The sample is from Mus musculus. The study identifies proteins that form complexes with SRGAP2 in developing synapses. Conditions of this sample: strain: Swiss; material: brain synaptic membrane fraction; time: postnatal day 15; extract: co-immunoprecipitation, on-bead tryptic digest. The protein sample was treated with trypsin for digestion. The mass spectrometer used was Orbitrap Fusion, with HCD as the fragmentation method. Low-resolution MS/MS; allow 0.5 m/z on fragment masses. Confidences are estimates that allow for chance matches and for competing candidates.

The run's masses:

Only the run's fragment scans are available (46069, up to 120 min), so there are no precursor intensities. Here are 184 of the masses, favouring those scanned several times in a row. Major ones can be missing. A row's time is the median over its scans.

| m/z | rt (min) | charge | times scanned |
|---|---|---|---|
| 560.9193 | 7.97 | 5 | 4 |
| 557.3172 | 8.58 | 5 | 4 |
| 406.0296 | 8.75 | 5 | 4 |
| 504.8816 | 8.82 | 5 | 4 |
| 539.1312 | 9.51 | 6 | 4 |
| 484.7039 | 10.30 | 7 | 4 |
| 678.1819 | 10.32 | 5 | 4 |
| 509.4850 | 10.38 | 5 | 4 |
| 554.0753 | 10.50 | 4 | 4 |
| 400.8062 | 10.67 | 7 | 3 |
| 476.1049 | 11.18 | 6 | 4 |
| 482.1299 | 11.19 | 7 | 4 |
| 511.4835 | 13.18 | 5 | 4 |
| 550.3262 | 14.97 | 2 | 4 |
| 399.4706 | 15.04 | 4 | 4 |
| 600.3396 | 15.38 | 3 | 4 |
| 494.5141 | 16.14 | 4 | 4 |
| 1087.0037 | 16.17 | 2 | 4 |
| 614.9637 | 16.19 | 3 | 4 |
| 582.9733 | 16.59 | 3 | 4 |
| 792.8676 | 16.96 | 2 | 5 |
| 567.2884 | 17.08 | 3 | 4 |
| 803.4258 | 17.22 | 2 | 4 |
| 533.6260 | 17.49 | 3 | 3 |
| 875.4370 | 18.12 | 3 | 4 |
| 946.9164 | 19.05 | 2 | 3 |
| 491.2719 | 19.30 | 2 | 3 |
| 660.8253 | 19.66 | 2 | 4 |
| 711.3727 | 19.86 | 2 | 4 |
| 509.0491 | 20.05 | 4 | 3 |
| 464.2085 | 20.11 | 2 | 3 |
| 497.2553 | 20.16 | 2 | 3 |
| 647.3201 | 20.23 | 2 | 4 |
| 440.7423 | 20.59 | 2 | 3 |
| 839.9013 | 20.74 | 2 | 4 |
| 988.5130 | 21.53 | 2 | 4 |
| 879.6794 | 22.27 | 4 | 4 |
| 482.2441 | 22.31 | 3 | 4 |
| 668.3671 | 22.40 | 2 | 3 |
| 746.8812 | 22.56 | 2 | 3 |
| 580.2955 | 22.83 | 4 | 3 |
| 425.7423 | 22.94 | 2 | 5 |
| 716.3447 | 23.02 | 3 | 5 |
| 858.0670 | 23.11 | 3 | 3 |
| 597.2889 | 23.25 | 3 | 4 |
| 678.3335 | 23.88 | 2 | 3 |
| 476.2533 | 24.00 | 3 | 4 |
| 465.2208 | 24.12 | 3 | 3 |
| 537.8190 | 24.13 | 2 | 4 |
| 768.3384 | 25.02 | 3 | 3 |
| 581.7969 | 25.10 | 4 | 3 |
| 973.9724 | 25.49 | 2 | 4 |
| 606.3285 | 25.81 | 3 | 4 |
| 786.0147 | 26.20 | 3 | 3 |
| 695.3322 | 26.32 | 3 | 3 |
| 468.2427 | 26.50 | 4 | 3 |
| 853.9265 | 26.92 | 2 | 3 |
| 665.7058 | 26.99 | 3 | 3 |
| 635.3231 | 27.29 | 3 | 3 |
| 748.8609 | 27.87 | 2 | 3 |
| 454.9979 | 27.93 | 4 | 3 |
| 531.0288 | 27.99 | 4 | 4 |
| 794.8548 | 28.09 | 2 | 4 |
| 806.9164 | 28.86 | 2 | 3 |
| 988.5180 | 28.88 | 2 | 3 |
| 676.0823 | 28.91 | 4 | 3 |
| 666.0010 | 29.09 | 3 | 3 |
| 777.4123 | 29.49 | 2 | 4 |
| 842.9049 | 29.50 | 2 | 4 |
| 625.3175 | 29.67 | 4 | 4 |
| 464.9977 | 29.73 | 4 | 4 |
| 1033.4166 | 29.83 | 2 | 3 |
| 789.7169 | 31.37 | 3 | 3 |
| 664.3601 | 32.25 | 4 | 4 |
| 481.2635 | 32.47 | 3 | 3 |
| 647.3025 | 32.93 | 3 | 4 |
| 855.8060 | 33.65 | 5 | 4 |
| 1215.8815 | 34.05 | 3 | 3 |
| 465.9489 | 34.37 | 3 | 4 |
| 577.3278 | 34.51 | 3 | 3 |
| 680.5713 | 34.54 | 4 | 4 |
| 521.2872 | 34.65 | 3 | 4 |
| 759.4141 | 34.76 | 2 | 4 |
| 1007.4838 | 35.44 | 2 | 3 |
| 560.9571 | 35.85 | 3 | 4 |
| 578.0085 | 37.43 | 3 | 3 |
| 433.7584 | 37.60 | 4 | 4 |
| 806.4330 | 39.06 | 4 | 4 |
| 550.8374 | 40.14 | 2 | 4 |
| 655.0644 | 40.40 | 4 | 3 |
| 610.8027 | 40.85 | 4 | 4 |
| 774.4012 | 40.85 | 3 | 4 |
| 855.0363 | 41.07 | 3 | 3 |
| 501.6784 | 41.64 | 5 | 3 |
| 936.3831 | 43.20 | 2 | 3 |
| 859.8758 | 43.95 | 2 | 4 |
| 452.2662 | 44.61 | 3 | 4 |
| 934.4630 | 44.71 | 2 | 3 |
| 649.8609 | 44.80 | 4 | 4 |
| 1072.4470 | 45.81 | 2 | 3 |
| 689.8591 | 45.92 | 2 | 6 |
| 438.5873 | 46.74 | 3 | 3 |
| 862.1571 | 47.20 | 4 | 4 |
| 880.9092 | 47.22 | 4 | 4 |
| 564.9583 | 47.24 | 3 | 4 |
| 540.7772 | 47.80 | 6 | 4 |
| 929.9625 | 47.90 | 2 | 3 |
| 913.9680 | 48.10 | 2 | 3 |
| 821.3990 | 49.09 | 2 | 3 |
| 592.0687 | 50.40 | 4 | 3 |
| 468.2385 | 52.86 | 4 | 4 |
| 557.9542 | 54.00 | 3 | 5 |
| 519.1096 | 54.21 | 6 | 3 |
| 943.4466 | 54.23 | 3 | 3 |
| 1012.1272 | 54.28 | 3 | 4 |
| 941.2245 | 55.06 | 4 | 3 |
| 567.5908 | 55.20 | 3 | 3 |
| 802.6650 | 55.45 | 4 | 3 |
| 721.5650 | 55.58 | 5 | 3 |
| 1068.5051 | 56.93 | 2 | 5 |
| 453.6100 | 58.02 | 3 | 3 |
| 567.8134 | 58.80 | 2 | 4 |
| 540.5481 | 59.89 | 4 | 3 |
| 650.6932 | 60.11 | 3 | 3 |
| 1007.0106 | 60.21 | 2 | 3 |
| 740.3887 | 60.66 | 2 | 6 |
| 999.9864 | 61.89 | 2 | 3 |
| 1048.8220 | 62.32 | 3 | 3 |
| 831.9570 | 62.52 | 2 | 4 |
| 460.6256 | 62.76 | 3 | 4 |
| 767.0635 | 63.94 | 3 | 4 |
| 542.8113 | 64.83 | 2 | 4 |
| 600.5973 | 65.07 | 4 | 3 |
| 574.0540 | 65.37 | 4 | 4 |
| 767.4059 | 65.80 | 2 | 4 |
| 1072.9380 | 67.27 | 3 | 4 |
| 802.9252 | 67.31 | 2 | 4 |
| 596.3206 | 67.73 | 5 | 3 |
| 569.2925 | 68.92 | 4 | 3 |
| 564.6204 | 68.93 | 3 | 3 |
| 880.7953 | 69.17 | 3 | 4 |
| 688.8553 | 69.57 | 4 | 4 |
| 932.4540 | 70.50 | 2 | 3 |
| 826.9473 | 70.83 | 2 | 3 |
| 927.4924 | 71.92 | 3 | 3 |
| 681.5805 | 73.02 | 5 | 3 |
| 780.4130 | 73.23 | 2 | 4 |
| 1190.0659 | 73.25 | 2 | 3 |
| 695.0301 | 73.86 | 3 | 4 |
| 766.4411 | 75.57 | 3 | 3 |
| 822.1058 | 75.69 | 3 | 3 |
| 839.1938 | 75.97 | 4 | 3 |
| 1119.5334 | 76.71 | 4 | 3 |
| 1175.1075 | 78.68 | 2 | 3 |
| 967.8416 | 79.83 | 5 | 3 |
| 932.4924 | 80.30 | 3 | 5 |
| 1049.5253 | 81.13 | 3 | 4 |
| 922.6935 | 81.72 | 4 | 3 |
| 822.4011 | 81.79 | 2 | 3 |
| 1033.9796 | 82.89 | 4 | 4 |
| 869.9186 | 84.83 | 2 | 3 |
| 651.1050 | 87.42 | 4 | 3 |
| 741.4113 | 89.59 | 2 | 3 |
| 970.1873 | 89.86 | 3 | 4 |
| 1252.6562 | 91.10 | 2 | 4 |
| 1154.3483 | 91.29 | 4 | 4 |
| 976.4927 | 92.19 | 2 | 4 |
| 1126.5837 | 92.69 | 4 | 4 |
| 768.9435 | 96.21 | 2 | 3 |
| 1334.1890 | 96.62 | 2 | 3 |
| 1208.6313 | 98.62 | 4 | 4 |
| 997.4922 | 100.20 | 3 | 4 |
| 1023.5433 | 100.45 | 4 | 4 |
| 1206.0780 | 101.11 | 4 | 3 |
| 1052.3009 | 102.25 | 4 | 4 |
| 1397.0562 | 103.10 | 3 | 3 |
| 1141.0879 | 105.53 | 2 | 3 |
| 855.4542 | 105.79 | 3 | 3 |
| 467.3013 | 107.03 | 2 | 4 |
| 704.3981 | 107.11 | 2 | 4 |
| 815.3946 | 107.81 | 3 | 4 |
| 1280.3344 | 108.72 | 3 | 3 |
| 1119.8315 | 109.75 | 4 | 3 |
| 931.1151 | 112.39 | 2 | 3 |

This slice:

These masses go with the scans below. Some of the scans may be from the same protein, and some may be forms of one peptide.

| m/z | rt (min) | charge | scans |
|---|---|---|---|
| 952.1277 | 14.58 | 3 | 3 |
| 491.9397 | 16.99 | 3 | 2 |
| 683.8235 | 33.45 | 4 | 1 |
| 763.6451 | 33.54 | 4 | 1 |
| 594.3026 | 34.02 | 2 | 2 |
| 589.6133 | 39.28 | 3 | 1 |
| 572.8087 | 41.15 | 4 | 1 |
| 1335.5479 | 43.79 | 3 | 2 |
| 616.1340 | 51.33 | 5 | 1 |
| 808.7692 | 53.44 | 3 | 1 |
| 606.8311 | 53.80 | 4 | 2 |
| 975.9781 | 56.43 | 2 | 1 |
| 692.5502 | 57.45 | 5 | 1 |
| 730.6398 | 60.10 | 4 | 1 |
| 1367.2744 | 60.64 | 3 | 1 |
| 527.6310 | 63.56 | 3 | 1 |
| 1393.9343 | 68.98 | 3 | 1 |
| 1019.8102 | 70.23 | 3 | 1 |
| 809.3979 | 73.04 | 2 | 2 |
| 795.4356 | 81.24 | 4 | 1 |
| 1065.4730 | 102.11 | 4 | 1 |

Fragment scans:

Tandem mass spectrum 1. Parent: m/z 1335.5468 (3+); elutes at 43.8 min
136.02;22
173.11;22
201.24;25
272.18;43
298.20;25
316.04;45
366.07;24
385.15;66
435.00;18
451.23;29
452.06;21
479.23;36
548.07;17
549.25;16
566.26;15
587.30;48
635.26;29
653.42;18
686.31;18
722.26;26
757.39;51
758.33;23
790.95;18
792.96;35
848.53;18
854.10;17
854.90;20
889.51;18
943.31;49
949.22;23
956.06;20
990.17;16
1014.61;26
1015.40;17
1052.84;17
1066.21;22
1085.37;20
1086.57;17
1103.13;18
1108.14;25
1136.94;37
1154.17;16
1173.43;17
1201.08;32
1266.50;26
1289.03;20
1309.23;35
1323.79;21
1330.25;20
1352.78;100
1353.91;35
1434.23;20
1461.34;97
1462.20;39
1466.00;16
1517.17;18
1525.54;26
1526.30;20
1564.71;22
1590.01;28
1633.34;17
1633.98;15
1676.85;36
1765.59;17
Proposed peptides:
- VTDYSSSSEESESSEEEEEDGESETHDGTVAVSDIPR (99%)
From: Traf2 and NCK-interacting protein kinase (Tnik, P83510)
Annotation:
272.18	y2
385.15	y3
587.30	y5
686.31	y6
757.39	y7
1014.61	y10
1266.50	y12
943.31	y18(2+)
1136.94	y21(2+)
1201.08	y22(2+)
1309.23	y24(2+)
1352.78	y25(2+)
1525.54	y28(2+)
1590.01	y29(2+)
1633.34	y30(2+)
1676.85	y31(2+)
201.24	b2
316.04	b3
479.23	b4
566.26	b5
653.42	b6
1085.37	b10
298.20	b3-18
635.26	b6-18
722.26	b7-18
173.11	a2
451.23	a4
136.02	imm Y
758.33	y7 iso1

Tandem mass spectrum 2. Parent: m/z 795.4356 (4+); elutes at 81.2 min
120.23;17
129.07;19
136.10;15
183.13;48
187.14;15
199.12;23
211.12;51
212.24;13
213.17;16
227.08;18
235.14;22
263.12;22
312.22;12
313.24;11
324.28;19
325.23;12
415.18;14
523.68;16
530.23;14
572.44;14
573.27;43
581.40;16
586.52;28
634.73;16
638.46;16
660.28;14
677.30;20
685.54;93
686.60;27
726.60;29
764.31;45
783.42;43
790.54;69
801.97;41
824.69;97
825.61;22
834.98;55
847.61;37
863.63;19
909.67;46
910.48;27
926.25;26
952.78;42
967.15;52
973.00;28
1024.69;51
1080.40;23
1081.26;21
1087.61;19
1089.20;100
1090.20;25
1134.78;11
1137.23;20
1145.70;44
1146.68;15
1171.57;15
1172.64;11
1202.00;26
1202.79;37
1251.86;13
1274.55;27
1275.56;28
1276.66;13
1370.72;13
Proposed peptides:
- FDSNNVVLIEDNGNPVGTRIKIPIPTSLR (90%)
From: Large ribosomal subunit protein uL14m (Mrpl14, Q9D1I6)
Annotation:
573.27	y5
783.42	y7
1024.69	y9
824.69	y15(2+)
967.15	y18(2+)
1089.20	y20(2+)
1145.70	y21(2+)
764.31	y21(3+)
1202.00	y22(2+)
801.97	y22(3+)
1251.86	y23(2+)
834.98	y23(3+)
973.00	y27(3+)
263.12	b2
677.30	b6
660.28	b6-17
235.14	a2
726.60	y13(2+) or y20(3+)

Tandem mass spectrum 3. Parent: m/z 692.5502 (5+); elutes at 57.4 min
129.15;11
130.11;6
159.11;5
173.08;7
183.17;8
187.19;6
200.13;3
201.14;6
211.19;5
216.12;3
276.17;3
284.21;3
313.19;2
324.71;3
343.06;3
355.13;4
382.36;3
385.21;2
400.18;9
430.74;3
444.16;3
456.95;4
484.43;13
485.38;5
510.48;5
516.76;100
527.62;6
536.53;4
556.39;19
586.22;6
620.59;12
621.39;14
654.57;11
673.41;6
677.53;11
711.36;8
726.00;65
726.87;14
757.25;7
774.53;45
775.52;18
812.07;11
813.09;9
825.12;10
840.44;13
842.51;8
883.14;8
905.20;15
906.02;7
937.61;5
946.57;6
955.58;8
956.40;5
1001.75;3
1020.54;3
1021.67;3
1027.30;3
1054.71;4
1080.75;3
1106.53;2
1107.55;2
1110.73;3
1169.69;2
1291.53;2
Proposed peptides:
- DFHGELALHSLAESDGETPPIEGPGATRQVAVR at M+2 (99%)
From: Microtubule-associated serine/threonine-protein kinase 1 (Mast1, Q9R1L5)
Annotation:
173.08	y3(2+)
444.16	y4
1054.71	y10
556.39	y11(2+)
677.53	y13(2+)
726.00	y14(2+)
774.53	y15(2+)
825.12	y16(2+)
400.18	b3
586.22	b5
1020.54	b9
1291.53	b12
812.07	b15(2+)
840.44	b16(2+)
905.20	b17(2+)
955.58	b18(2+)

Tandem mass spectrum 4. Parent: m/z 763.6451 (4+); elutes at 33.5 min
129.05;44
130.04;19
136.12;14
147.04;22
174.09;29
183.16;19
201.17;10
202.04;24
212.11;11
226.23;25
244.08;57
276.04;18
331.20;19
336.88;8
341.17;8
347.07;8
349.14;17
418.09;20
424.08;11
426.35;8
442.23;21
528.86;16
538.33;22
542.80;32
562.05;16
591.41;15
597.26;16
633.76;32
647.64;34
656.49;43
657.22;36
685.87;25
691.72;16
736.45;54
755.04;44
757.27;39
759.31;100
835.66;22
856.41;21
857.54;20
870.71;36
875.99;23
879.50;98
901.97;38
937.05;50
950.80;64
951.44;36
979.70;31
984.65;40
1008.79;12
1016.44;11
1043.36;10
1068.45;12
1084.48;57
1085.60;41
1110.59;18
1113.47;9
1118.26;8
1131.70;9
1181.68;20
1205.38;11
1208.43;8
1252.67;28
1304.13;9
Proposed peptides:
- NSFSEIRIHPLSQATGGSSNIRQEPTPK (99%)
From: Cyclin-dependent kinase-like 5 (Cdkl5, Q3UTQ8)
Annotation:
147.04	y1
244.08	y2
442.23	y4
685.87	y13(2+)
736.45	y14(2+)
879.50	y17(2+)
984.65	y19(2+)
901.97	y25(3+)
950.80	y26(3+)
202.04	b2
349.14	b3
1084.48	b9
542.80	b9(2+)
1181.68	b10
591.41	b10(2+)
691.72	b12(2+)
937.05	b26(3+)
129.05	y1-18
226.23	y2-18
341.17	y6-18(2+)
331.20	b3-18
174.09	a2
418.09	b4-18 or b7(2+)
759.31	prec-18(4+)
1085.60	b9 iso1

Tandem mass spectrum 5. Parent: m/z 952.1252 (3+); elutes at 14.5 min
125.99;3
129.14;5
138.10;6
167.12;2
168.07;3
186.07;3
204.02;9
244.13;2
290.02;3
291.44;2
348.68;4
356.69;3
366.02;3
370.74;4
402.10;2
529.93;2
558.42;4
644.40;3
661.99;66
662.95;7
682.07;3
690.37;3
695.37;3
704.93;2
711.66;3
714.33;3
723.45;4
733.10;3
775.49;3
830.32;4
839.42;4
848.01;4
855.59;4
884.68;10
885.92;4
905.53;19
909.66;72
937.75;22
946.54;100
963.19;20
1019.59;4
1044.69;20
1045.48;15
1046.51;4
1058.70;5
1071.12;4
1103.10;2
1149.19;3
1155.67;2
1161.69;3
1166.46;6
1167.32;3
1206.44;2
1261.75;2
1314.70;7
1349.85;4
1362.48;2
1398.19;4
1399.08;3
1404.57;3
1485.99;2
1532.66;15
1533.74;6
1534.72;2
Proposed peptides:
- RAPTRGTPPWSDGLTTDDSERPQEGK (99%)
From: Rab-like protein 6 (Rabl6, Q5U3K5)
Annotation:
204.02	y2
167.12	y3(2+)
558.42	y5
714.33	y6
1362.48	y12
1532.66	y14
1349.85	y25(2+)
370.74	b7(2+)
661.99	b12(2+)
690.37	b13(2+)
848.01	b16(2+)
905.53	b17(2+)
963.19	b18(2+)
1071.12	b20(2+)
1149.19	b21(2+)
884.68	b24(3+)
186.07	y2-18
723.45	b7-17
946.54	prec-18(3+)
1533.74	y14 iso1

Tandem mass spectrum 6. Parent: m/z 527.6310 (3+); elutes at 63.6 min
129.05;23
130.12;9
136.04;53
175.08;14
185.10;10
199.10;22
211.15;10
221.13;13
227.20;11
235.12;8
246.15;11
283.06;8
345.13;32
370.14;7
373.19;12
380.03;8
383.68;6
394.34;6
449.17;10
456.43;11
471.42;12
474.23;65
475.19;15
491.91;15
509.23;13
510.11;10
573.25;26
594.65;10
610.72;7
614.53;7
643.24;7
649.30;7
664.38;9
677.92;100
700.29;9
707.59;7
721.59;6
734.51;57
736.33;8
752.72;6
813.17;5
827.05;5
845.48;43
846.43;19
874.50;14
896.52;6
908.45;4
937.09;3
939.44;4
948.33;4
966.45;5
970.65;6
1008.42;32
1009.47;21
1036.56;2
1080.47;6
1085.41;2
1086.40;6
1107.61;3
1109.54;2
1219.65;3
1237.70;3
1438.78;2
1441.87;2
Proposed peptides:
- ILIRFSDYVEVAR (99%)
From: Phosphatase and actin regulator 3 (Phactr3, Q8BYK5)
Annotation:
175.08	y1
246.15	y2
345.13	y3
474.23	y4
573.25	y5
736.33	y6
1085.41	y9
677.92	y11(2+)
734.51	y12(2+)
227.20	b2
845.48	b7
1008.42	b8
1107.61	b9
1219.65	b10-17
199.10	a2
136.04	imm Y
475.19	y4 iso1
846.43	b7 iso1
1009.47	b8 iso1

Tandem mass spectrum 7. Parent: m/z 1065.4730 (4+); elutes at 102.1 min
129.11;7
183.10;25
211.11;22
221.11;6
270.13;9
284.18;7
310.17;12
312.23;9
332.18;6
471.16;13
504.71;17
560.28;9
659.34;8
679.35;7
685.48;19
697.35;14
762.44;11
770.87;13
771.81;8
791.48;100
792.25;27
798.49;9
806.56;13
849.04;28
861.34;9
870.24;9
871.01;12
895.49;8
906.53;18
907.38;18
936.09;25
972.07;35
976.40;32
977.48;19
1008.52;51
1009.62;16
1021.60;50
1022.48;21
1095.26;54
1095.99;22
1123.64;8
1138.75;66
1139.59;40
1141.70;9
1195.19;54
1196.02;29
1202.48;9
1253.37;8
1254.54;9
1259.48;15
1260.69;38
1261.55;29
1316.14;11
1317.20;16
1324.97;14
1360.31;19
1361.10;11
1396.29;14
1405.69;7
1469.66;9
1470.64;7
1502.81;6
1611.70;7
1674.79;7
Proposed peptides:
- DKQVSSESDPEGPIAAQMLSFVMDDPDFESDESDTQRR (99%)
From: Rab-like protein 6 (Rabl6, Q5U3K5)
Annotation:
560.28	y4
762.44	y6
685.48	y11(2+)
791.48	y13(2+)
849.04	y14(2+)
906.53	y15(2+)
972.07	y16(2+)
1021.60	y17(2+)
1138.75	y19(2+)
1195.19	y20(2+)
1260.69	y21(2+)
1324.97	y22(2+)
1360.31	y23(2+)
471.16	b4
861.34	b8
976.40	b9
1202.48	b11
1259.48	b12
1469.66	b14
770.87	b15(2+)
1611.70	b16
806.56	b16(2+)
936.09	b18(2+)
1095.26	y29(3+) or y18(2+)
977.48	b9 iso1
1470.64	b14 iso1

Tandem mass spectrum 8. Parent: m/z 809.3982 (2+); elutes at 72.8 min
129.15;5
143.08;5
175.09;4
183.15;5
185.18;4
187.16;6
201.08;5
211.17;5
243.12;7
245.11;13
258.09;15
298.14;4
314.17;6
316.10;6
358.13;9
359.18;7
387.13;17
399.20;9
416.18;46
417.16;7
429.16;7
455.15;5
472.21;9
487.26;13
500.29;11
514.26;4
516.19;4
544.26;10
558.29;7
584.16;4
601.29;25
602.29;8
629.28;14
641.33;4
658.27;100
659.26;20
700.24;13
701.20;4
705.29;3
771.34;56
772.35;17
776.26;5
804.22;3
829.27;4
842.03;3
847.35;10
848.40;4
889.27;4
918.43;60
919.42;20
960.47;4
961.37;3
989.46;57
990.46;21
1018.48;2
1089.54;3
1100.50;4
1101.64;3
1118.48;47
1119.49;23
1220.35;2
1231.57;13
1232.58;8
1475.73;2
Proposed peptides:
- AADELEAFLGGGAPGSR (99%)
From: Rab-like protein 6 (Rabl6, Q5U3K5)
Annotation:
175.09	y1
416.18	y4
487.26	y5
544.26	y6
601.29	y7
658.27	y8
771.34	y9
918.43	y10
989.46	y11
1118.48	y12
1231.57	y13
1475.73	y15
143.08	b2
258.09	b3
387.13	b4
500.29	b5
629.28	b6
700.24	b7
847.35	b8
960.47	b9
245.11	y2-17
399.20	y4-17
584.16	y7-17
641.33	y8-17
1100.50	y12-18
829.27	b8-18
472.21	a5
417.16	y4 iso1
602.29	y7 iso1
659.26	y8 iso1
701.20	b7 iso1
772.35	y9 iso1
848.40	b8 iso1
919.42	y10 iso1
961.37	b9 iso1
990.46	y11 iso1
1101.64	y12-18 iso1
1119.49	y12 iso1
1232.58	y13 iso1

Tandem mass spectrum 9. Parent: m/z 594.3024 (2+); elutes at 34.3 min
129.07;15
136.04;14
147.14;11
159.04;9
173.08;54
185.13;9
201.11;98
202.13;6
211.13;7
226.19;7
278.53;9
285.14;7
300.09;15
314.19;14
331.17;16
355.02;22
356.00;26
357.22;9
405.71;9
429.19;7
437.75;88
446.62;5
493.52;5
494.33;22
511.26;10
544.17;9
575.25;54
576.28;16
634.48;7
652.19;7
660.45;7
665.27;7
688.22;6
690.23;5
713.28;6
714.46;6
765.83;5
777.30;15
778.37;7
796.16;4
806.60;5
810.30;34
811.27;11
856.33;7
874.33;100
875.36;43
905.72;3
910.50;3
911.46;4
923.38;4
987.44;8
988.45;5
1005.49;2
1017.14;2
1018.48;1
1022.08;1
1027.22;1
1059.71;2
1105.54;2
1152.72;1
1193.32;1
Proposed peptides:
- SLLPSDPM(ox)PSK (99%)
From: Rab-like protein 6 (Rabl6, Q5U3K5)
Annotation:
147.14	y1
331.17	y3
575.25	y5
690.23	y6
777.30	y7
874.33	y8
437.75	y8(2+)
987.44	y9
494.33	y9(2+)
201.11	b2
314.19	b3
129.07	y1-18
856.33	y8-18
173.08	a2
576.28	y5 iso1
778.37	y7 iso1
875.36	y8 iso1
988.45	y9 iso1

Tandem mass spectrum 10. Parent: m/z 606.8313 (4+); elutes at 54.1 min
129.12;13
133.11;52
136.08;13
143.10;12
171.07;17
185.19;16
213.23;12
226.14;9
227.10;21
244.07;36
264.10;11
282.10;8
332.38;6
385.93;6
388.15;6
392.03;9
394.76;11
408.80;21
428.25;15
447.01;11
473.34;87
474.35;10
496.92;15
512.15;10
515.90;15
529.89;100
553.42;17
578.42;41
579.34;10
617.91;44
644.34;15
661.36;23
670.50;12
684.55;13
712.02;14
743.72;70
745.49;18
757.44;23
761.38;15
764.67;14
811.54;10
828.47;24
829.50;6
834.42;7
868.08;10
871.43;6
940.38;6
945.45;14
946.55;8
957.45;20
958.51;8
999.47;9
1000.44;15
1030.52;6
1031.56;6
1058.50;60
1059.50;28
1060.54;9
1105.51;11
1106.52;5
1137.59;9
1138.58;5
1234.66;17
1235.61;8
Proposed peptides:
- GIPRSPAHELPPSQEALRLLEN (99%)
From: SLIT-ROBO Rho GTPase-activating protein 2 (Srgap2, A0A087WNM1)
Annotation:
133.11	y1
644.34	y5
757.44	y6
828.47	y7
171.07	b2
408.80	b8(2+)
945.45	b9
473.34	b9(2+)
1058.50	b10
529.89	b10(2+)
578.42	b11(2+)
385.93	b11(3+)
670.50	b13(2+)
834.42	b16(2+)
244.07	y2-18
1234.66	b12-18
617.91	b12-18(2+)
143.10	a2
1030.52	a10
661.36	b7-18 or b13-18(2+)
957.45	y8 or y17(2+)
1137.59	b11-18 or b21-18(2+)
829.50	y7 iso1
946.55	b9 iso1
1059.50	b10 iso1
1235.61	b12-18 iso1

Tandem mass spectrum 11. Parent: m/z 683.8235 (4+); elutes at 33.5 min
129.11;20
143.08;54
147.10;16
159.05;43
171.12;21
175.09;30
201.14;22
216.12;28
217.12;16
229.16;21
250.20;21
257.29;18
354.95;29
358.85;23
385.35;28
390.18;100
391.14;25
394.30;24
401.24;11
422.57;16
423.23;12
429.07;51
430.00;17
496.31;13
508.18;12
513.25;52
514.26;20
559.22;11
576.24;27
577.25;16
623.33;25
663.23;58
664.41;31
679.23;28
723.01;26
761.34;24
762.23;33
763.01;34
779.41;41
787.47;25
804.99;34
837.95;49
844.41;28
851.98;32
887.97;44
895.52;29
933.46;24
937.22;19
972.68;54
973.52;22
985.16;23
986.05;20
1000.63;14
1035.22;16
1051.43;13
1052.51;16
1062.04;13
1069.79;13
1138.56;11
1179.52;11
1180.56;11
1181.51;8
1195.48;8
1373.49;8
Proposed peptides: unassigned

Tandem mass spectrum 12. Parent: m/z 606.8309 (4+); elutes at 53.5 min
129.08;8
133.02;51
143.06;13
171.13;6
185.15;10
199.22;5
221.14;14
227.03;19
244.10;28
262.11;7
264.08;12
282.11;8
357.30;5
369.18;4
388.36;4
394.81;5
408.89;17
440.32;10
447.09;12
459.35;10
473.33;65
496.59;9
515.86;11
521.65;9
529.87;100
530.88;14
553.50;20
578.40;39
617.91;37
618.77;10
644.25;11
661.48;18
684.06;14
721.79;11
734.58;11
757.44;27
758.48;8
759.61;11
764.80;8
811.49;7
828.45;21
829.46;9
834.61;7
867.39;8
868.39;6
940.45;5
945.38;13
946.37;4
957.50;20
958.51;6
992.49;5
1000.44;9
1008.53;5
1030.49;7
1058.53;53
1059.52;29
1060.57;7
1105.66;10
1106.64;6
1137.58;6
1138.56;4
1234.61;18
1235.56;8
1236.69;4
Same precursor as scan 10. Shared peaks include that scan's b10, b10(2+), b11(2+), b16(2+), y1, y5, y6 and y7.
Proposed peptides:
- GIPRSPAHELPPSQEALRLLEN (99%)
From: SLIT-ROBO Rho GTPase-activating protein 2 (Srgap2, A0A087WNM1)
Annotation:
133.02	y1
262.11	y2
644.25	y5
757.44	y6
828.45	y7
957.50	y8
171.13	b2
408.89	b8(2+)
945.38	b9
473.33	b9(2+)
1058.53	b10
529.87	b10(2+)
578.40	b11(2+)
734.58	b14(2+)
834.61	b16(2+)
721.79	b20(3+)
764.80	b21(3+)
244.10	y2-18
811.49	y7-17
940.45	y8-17
1234.61	b12-18
617.91	b12-18(2+)
143.06	a2
1030.49	a10
684.06	y12(2+) or b19(3+)
758.48	y6 iso1
829.46	y7 iso1
946.37	b9 iso1
958.51	y8 iso1
1059.52	b10 iso1
1235.56	b12-18 iso1

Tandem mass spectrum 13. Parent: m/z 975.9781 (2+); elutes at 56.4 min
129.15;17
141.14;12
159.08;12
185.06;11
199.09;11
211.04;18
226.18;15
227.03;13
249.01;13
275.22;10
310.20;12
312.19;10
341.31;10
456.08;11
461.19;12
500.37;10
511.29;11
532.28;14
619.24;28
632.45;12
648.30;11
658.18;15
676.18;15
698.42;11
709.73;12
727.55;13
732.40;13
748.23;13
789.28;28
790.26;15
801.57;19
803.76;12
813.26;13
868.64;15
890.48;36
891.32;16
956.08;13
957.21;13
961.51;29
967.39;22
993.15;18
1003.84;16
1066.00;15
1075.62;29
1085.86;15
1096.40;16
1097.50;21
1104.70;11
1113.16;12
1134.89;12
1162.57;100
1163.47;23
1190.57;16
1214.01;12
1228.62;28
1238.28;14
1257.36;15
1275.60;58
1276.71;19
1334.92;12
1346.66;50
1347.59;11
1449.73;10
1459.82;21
Proposed peptides:
- GSMESLALSNATGLSAEGGAK (99%)
From: Prickle-like protein 2 (Prickle2, Q80Y24)
Annotation:
275.22	y3
461.19	y5
532.28	y6
619.24	y7
732.40	y8
890.48	y10
961.51	y11
1075.62	y12
1162.57	y13
1275.60	y14
1346.66	y15
1459.82	y16
676.18	b7
129.15	y1-18
648.30	a7
789.28	y9 or b8
891.32	y10 iso1
1163.47	y13 iso1
1276.71	y14 iso1
1347.59	y15 iso1

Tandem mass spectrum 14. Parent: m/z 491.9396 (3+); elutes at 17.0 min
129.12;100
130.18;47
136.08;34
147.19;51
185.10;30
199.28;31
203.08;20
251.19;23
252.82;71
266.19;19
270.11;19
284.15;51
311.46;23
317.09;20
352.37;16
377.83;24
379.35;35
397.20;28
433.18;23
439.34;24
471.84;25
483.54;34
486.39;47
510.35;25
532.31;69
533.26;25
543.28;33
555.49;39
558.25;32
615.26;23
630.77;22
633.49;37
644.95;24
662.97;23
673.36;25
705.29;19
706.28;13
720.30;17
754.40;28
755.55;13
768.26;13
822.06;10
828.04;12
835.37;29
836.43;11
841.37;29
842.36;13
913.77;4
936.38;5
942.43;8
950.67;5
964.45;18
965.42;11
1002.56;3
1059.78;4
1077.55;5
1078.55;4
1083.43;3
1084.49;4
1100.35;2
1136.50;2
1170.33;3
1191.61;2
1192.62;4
Proposed peptides:
- LRYVTSDELLHK (99%)
From: Prickle-like protein 2 (Prickle2, Q80Y24)
Annotation:
147.19	y1
284.15	y2
397.20	y3
199.28	y3(2+)
510.35	y4
754.40	y6
377.83	y6(2+)
841.37	y7
942.43	y8
471.84	y8(2+)
270.11	b2
433.18	b3
532.31	b4
633.49	b5
317.09	b5(2+)
720.30	b6
835.37	b7
964.45	b8
1077.55	b9
129.12	y1-18
266.19	y2-18
615.26	b5-18
136.08	imm Y
533.26	b4 iso1
755.55	y6 iso1
836.43	b7 iso1
842.36	y7 iso1
965.42	b8 iso1

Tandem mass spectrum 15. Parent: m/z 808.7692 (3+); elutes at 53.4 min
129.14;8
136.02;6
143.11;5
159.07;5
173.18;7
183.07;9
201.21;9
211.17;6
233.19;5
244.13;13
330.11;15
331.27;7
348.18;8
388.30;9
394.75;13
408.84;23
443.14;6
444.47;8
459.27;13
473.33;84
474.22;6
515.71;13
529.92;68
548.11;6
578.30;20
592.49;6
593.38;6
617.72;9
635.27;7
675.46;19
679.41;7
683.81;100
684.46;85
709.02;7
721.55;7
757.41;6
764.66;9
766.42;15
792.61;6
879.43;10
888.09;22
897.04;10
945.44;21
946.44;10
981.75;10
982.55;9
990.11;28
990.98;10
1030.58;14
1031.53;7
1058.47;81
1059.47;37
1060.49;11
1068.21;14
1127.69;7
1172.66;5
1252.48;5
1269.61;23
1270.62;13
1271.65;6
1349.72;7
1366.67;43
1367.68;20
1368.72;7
Same neutral mass as scan 12, in a different charge state and at about the same time. Recurring here: scan 12's b8(2+), b9, b9(2+), b10, b10(2+), b11(2+) and y6.
Proposed peptides:
- GIPRSPAHELPPSQEALRLLEN (90%)
From: SLIT-ROBO Rho GTPase-activating protein 2 (Srgap2, A0A087WNM1)
Annotation:
757.41	y6
1172.66	y10
1269.61	y11
635.27	y11(2+)
1366.67	y12
683.81	y12(2+)
1127.69	y20(2+)
679.41	b7
408.84	b8(2+)
945.44	b9
473.33	b9(2+)
1058.47	b10
529.92	b10(2+)
578.30	b11(2+)
1252.48	b12
244.13	y2-18
1349.72	y12-17
617.72	b12-18(2+)
143.11	a2
1030.58	a10
946.44	b9 iso1
1059.47	b10 iso1
1270.62	y11 iso1
1367.68	y12 iso1

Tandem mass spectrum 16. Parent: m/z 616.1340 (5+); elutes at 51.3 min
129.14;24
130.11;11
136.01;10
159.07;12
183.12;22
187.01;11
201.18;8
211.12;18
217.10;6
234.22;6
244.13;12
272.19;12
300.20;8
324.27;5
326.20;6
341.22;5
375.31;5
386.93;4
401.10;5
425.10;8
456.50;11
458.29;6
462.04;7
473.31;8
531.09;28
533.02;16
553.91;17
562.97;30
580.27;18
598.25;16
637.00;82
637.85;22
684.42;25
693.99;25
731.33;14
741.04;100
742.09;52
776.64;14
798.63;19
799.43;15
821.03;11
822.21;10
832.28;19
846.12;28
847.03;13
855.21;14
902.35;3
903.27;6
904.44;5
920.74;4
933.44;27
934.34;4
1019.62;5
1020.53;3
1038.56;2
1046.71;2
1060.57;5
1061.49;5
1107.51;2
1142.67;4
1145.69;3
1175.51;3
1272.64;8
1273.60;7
Proposed peptides:
- RLGRQESPLSLGADPLLPDGVQRPMASSK at M+1 (90%)
From: Microtubule-associated serine/threonine-protein kinase 1 (Mast1, Q9R1L5)
Annotation:
234.22	y2
776.64	y7
1060.57	y10
531.09	y10(2+)
1175.51	y11
1272.64	y12
637.00	y12(2+)
798.63	y15(2+)
533.02	y15(3+)
136.01	b2(2+)
562.97	b10(2+)
741.04	b14(2+)
846.12	b16(2+)
217.10	y2-17
375.31	y4-17
1019.62	b9-18
1107.51	b10-17
129.14	a1 or y1-18
1273.60	y12 iso1

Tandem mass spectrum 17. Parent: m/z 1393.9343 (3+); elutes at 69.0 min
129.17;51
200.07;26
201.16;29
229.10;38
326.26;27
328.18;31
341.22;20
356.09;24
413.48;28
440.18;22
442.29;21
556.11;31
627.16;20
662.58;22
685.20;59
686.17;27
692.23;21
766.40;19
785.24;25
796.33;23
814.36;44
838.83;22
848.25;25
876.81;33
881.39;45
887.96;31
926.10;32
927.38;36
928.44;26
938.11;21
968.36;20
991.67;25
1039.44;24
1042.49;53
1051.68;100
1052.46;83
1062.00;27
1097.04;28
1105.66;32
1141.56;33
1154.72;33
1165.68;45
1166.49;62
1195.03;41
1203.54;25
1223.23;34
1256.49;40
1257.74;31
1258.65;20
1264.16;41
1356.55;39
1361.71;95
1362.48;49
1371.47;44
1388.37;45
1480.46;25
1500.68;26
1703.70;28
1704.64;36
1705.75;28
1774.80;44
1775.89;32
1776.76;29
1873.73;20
Proposed peptides:
- VGAKGPQQDSDS(ph)DDGEALGGNPMVAGFQDDVDIEDQTHGK (65%)
- VGAKGPQQDS(ph)DSDDGEALGGNPMVAGFQDDVDIEDQTHGK (30%)
From: Rab-like protein 6 (Rabl6, Q5U3K5)
Annotation, assuming the first:
341.22	y3
442.29	y4
685.20	y6
814.36	y7
927.38	y8
1042.49	y9
1141.56	y10
1256.49	y11
1371.47	y12
1703.70	y15
1774.80	y16
887.96	y16(2+)
1873.73	y17
1051.68	y19(2+)
1165.68	y22(2+)
838.83	y24(3+)
356.09	b4
766.40	b8
881.39	b9
968.36	b10
1480.46	b14
926.10	b18(2+)
1203.54	b24(2+)
796.33	y7-18
692.23	b14-98(2+)
785.24	b16-98(2+)
876.81	b18-98(2+)
1039.44	b22-98(2+)
1154.72	b24-98(2+)
1356.55	b28-98(2+)
200.07	a3
129.17	a2 or y1-18
1361.71	prec-98(3+)
686.17	y6 iso1
928.44	y8 iso1
1704.64	y15 iso1
1775.89	y16 iso1

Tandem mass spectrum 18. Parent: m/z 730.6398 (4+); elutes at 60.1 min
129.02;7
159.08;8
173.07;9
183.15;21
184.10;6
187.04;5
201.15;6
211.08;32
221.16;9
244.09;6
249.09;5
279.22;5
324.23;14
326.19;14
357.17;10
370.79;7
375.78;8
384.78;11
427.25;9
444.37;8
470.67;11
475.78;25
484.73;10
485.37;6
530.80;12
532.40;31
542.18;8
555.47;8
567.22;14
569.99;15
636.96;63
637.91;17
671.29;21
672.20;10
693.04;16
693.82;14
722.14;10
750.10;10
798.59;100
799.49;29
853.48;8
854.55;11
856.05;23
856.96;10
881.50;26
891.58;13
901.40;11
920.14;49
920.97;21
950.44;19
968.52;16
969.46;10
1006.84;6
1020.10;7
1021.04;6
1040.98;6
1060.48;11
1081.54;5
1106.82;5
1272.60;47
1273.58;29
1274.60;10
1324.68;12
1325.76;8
Proposed peptides:
- LGRQESPLSLGADPLLPDGVQRPMASSK (90%)
From: Microtubule-associated serine/threonine-protein kinase 1 (Mast1, Q9R1L5)
Annotation:
1060.48	y10
530.80	y10(2+)
1272.60	y12
636.96	y12(2+)
750.10	y14(2+)
798.59	y15(2+)
856.05	y16(2+)
891.58	y17(2+)
920.14	y18(2+)
1020.10	y20(2+)
671.29	b6
384.78	b7(2+)
881.50	b8
968.52	b9
484.73	b9(2+)
1081.54	b10
569.99	b11(2+)
1324.68	b13
129.02	y1-18
567.22	b5-17
427.25	a4
853.48	a8
532.40	b10-18(2+) or y15(3+)
672.20	b6 iso1
969.46	b9 iso1
1273.58	y12 iso1
1325.76	b13 iso1

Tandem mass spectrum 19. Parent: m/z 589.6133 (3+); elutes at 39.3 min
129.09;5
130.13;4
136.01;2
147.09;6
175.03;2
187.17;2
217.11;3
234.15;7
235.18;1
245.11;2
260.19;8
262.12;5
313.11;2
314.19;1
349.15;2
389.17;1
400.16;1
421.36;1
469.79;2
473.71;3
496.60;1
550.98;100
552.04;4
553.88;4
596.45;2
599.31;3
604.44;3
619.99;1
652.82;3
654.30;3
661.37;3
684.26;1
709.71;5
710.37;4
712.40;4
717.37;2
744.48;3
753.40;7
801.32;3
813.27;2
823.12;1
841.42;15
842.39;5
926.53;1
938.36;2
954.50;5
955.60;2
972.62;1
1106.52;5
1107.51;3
Proposed peptides:
- NFSPNTPAHFSFASSR (99%)
From: Microtubule-associated serine/threonine-protein kinase 1 (Mast1, Q9R1L5)
Annotation:
654.30	y6
801.32	y7
469.79	y8(2+)
1106.52	y10
553.88	y10(2+)
604.44	y11(2+)
234.15	a2
1107.51	y10 iso1

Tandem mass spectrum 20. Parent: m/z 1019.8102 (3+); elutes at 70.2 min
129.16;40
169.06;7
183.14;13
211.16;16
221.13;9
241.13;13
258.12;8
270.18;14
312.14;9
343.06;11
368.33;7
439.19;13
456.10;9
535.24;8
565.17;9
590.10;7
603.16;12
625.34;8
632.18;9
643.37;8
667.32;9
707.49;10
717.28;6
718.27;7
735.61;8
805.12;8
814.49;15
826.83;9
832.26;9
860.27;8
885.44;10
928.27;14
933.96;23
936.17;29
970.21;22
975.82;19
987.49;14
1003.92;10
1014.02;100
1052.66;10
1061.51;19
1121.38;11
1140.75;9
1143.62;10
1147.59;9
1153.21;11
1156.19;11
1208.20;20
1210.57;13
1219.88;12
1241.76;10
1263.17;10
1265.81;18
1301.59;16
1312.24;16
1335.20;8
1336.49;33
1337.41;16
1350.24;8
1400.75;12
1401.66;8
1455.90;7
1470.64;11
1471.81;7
Proposed peptides:
- EQKAADELEAFLGGGAPGSRHPGGGDYEEL (90%)
From: Rab-like protein 6 (Rabl6, Q5U3K5)
Annotation:
936.17	y9
1470.64	y14
1143.62	y23(2+)
1208.20	y24(2+)
1265.81	y25(2+)
1301.59	y26(2+)
1336.49	y27(2+)
1400.75	y28(2+)
258.12	b2
643.37	b6
885.44	b8
1061.51	b21(2+)
535.24	y4-18
1455.90	y29-18(2+)
241.13	b2-17
368.33	b3-18
439.19	b4-18
625.34	b6-18
1052.66	b21-18(2+)
1014.02	prec-18(3+)
1471.81	y14 iso1

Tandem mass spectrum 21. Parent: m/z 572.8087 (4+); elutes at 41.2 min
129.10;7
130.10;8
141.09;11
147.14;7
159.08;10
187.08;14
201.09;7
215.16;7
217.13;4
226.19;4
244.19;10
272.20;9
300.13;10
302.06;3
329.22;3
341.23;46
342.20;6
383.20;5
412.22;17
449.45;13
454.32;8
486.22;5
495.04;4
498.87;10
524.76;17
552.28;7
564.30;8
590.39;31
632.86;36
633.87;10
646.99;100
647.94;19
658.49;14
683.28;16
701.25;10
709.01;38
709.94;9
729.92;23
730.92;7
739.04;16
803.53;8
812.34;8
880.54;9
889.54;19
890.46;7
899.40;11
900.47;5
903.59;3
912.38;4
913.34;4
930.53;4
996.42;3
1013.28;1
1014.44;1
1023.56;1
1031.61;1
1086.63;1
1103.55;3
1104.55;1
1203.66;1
Proposed peptides:
- RIIAPPERDMLPSEGDVAPPK (99%)
From: Capping protein inhibiting regulator of actin like (Cracdl, E9Q3M9)
Annotation:
147.14	y1
244.19	y2
341.23	y3
412.22	y4
683.28	y7
812.34	y8
899.40	y9
996.42	y10
498.87	y10(2+)
383.20	b3
454.32	b4
524.76	b9(2+)
590.39	b10(2+)
646.99	b11(2+)
739.04	b13(2+)
803.53	b14(2+)
889.54	b16(2+)
130.10	y1-17
226.19	y2-18
729.92	b13-18(2+)
880.54	b16-18(2+)
709.01	b20-18(3+) or b20-17(3+)
900.47	y9 iso1

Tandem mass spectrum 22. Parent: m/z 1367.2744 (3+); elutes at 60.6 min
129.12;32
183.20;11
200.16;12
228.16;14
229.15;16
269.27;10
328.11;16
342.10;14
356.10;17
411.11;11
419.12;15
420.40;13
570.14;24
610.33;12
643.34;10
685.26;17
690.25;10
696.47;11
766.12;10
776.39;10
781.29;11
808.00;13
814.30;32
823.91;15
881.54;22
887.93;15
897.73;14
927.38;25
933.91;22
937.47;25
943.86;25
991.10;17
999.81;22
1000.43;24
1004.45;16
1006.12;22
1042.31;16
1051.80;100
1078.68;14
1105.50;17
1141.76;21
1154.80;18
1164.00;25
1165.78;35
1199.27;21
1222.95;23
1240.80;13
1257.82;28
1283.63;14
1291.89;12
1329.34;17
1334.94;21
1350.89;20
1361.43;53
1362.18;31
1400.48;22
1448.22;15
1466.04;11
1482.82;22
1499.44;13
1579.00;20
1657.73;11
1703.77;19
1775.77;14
Proposed peptides:
- VGAKGPQQDSDSDDGEALGGNPMVAGFQDDVDIEDQTHGK (99%)
From: Rab-like protein 6 (Rabl6, Q5U3K5)
Annotation:
570.14	y5
685.26	y6
814.30	y7
927.38	y8
1042.31	y9
1499.44	y13
823.91	y14(2+)
1703.77	y15
887.93	y16(2+)
937.47	y17(2+)
1051.80	y19(2+)
1165.78	y22(2+)
1257.82	y24(2+)
1350.89	y26(2+)
1466.04	y28(2+)
228.16	b3
356.10	b4
881.54	b9
643.34	b13(2+)
1400.48	b14
1657.73	b17
999.81	b21(2+)
1164.00	b24(2+)
1199.27	b25(2+)
933.91	b20-18(2+)
991.10	b21-18(2+)
200.16	a3
328.11	a4
610.33	a7
129.12	a2 or y1-18
1291.89	y37(3+) or b27-18(2+)
1361.43	prec-18(3+)

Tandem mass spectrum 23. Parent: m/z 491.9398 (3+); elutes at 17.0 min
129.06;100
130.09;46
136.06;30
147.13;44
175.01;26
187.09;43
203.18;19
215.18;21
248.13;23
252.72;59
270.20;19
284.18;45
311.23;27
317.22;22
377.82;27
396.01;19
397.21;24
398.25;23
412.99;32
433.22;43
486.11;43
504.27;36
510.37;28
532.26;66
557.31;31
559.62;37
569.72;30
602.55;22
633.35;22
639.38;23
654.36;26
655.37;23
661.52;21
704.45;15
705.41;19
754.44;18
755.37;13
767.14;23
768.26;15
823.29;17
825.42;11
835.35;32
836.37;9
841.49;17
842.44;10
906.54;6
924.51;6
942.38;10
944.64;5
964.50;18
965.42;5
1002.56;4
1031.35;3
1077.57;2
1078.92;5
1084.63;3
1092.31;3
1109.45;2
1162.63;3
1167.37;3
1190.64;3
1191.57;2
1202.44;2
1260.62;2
The same precursor as scan 14 and at about the same time. Shared peaks include that scan's y1, y2, y3, y4, y6, y6(2+), y7 and y8.
Proposed peptides:
- LRYVTSDELLHK (99%)
From: Prickle-like protein 2 (Prickle2, Q80Y24)
Annotation:
147.13	y1
284.18	y2
397.21	y3
510.37	y4
639.38	y5
754.44	y6
377.82	y6(2+)
841.49	y7
942.38	y8
270.20	b2
433.22	b3
532.26	b4
633.35	b5
317.22	b5(2+)
835.35	b7
964.50	b8
1077.57	b9
1190.64	b10
129.06	y1-18
924.51	y8-18
504.27	a4
1162.63	a10
486.11	prec-18(3+)
136.06	imm Y
836.37	b7 iso1
842.44	y7 iso1
965.42	b8 iso1
1191.57	b10 iso1

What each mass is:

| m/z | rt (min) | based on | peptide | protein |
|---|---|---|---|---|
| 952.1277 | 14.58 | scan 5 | RAPTRGTPPWSDGLTTDDSERPQEGK | Rabl6 |
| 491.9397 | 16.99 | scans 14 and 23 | LRYVTSDELLHK | Prickle2 |
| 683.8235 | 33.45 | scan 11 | no label | - |
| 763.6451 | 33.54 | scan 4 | NSFSEIRIHPLSQATGGSSNIRQEPTPK | Cdkl5 |
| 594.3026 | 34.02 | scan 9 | SLLPSDPM(ox)PSK | Rabl6 |
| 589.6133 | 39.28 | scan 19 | NFSPNTPAHFSFASSR | Mast1 |
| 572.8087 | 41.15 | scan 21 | RIIAPPERDMLPSEGDVAPPK | Cracdl |
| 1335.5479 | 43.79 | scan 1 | VTDYSSSSEESESSEEEEEDGESETHDGTVAVSDIPR | Tnik |
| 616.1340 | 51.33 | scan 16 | RLGRQESPLSLGADPLLPDGVQRPMASSK at M+1 | Mast1 |
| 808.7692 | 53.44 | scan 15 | GIPRSPAHELPPSQEALRLLEN | Srgap2 |
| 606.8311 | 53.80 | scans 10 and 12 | GIPRSPAHELPPSQEALRLLEN | Srgap2 |
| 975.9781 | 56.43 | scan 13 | GSMESLALSNATGLSAEGGAK | Prickle2 |
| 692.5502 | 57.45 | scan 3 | DFHGELALHSLAESDGETPPIEGPGATRQVAVR at M+2 | Mast1 |
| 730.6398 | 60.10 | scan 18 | LGRQESPLSLGADPLLPDGVQRPMASSK | Mast1 |
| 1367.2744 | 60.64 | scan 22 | VGAKGPQQDSDSDDGEALGGNPMVAGFQDDVDIEDQTHGK | Rabl6 |
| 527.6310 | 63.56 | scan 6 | ILIRFSDYVEVAR | Phactr3 |
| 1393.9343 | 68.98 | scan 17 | VGAKGPQQDSDS(ph)DDGEALGGNPMVAGFQDDVDIEDQTHGK (site uncertain) | Rabl6 |
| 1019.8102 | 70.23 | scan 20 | EQKAADELEAFLGGGAPGSRHPGGGDYEEL | Rabl6 |
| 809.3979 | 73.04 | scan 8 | AADELEAFLGGGAPGSR | Rabl6 |
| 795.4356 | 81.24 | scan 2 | FDSNNVVLIEDNGNPVGTRIKIPIPTSLR | Mrpl14 |
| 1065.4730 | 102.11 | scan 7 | DKQVSSESDPEGPIAAQMLSFVMDDPDFESDESDTQRR | Rabl6 |

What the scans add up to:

- Scans 3, 16, 18 and 19: 4 peptides of Microtubule-associated serine/threonine-protein kinase 1 (Mast1, Q9R1L5). These scans cover residues 67-82 and 1299-1360 of its 1570 residues.
- Scans 5, 7, 8, 9, 17, 20 and 22: 6 peptides of Rab-like protein 6 (Rabl6, Q5U3K5). These scans cover residues 427-477, 520-583 and 696-725 of its 725 residues.
- Scans 13, 14 and 23: 2 peptides of Prickle-like protein 2 (Prickle2, Q80Y24). These scans cover residues 543-563 and 802-813 of its 845 residues.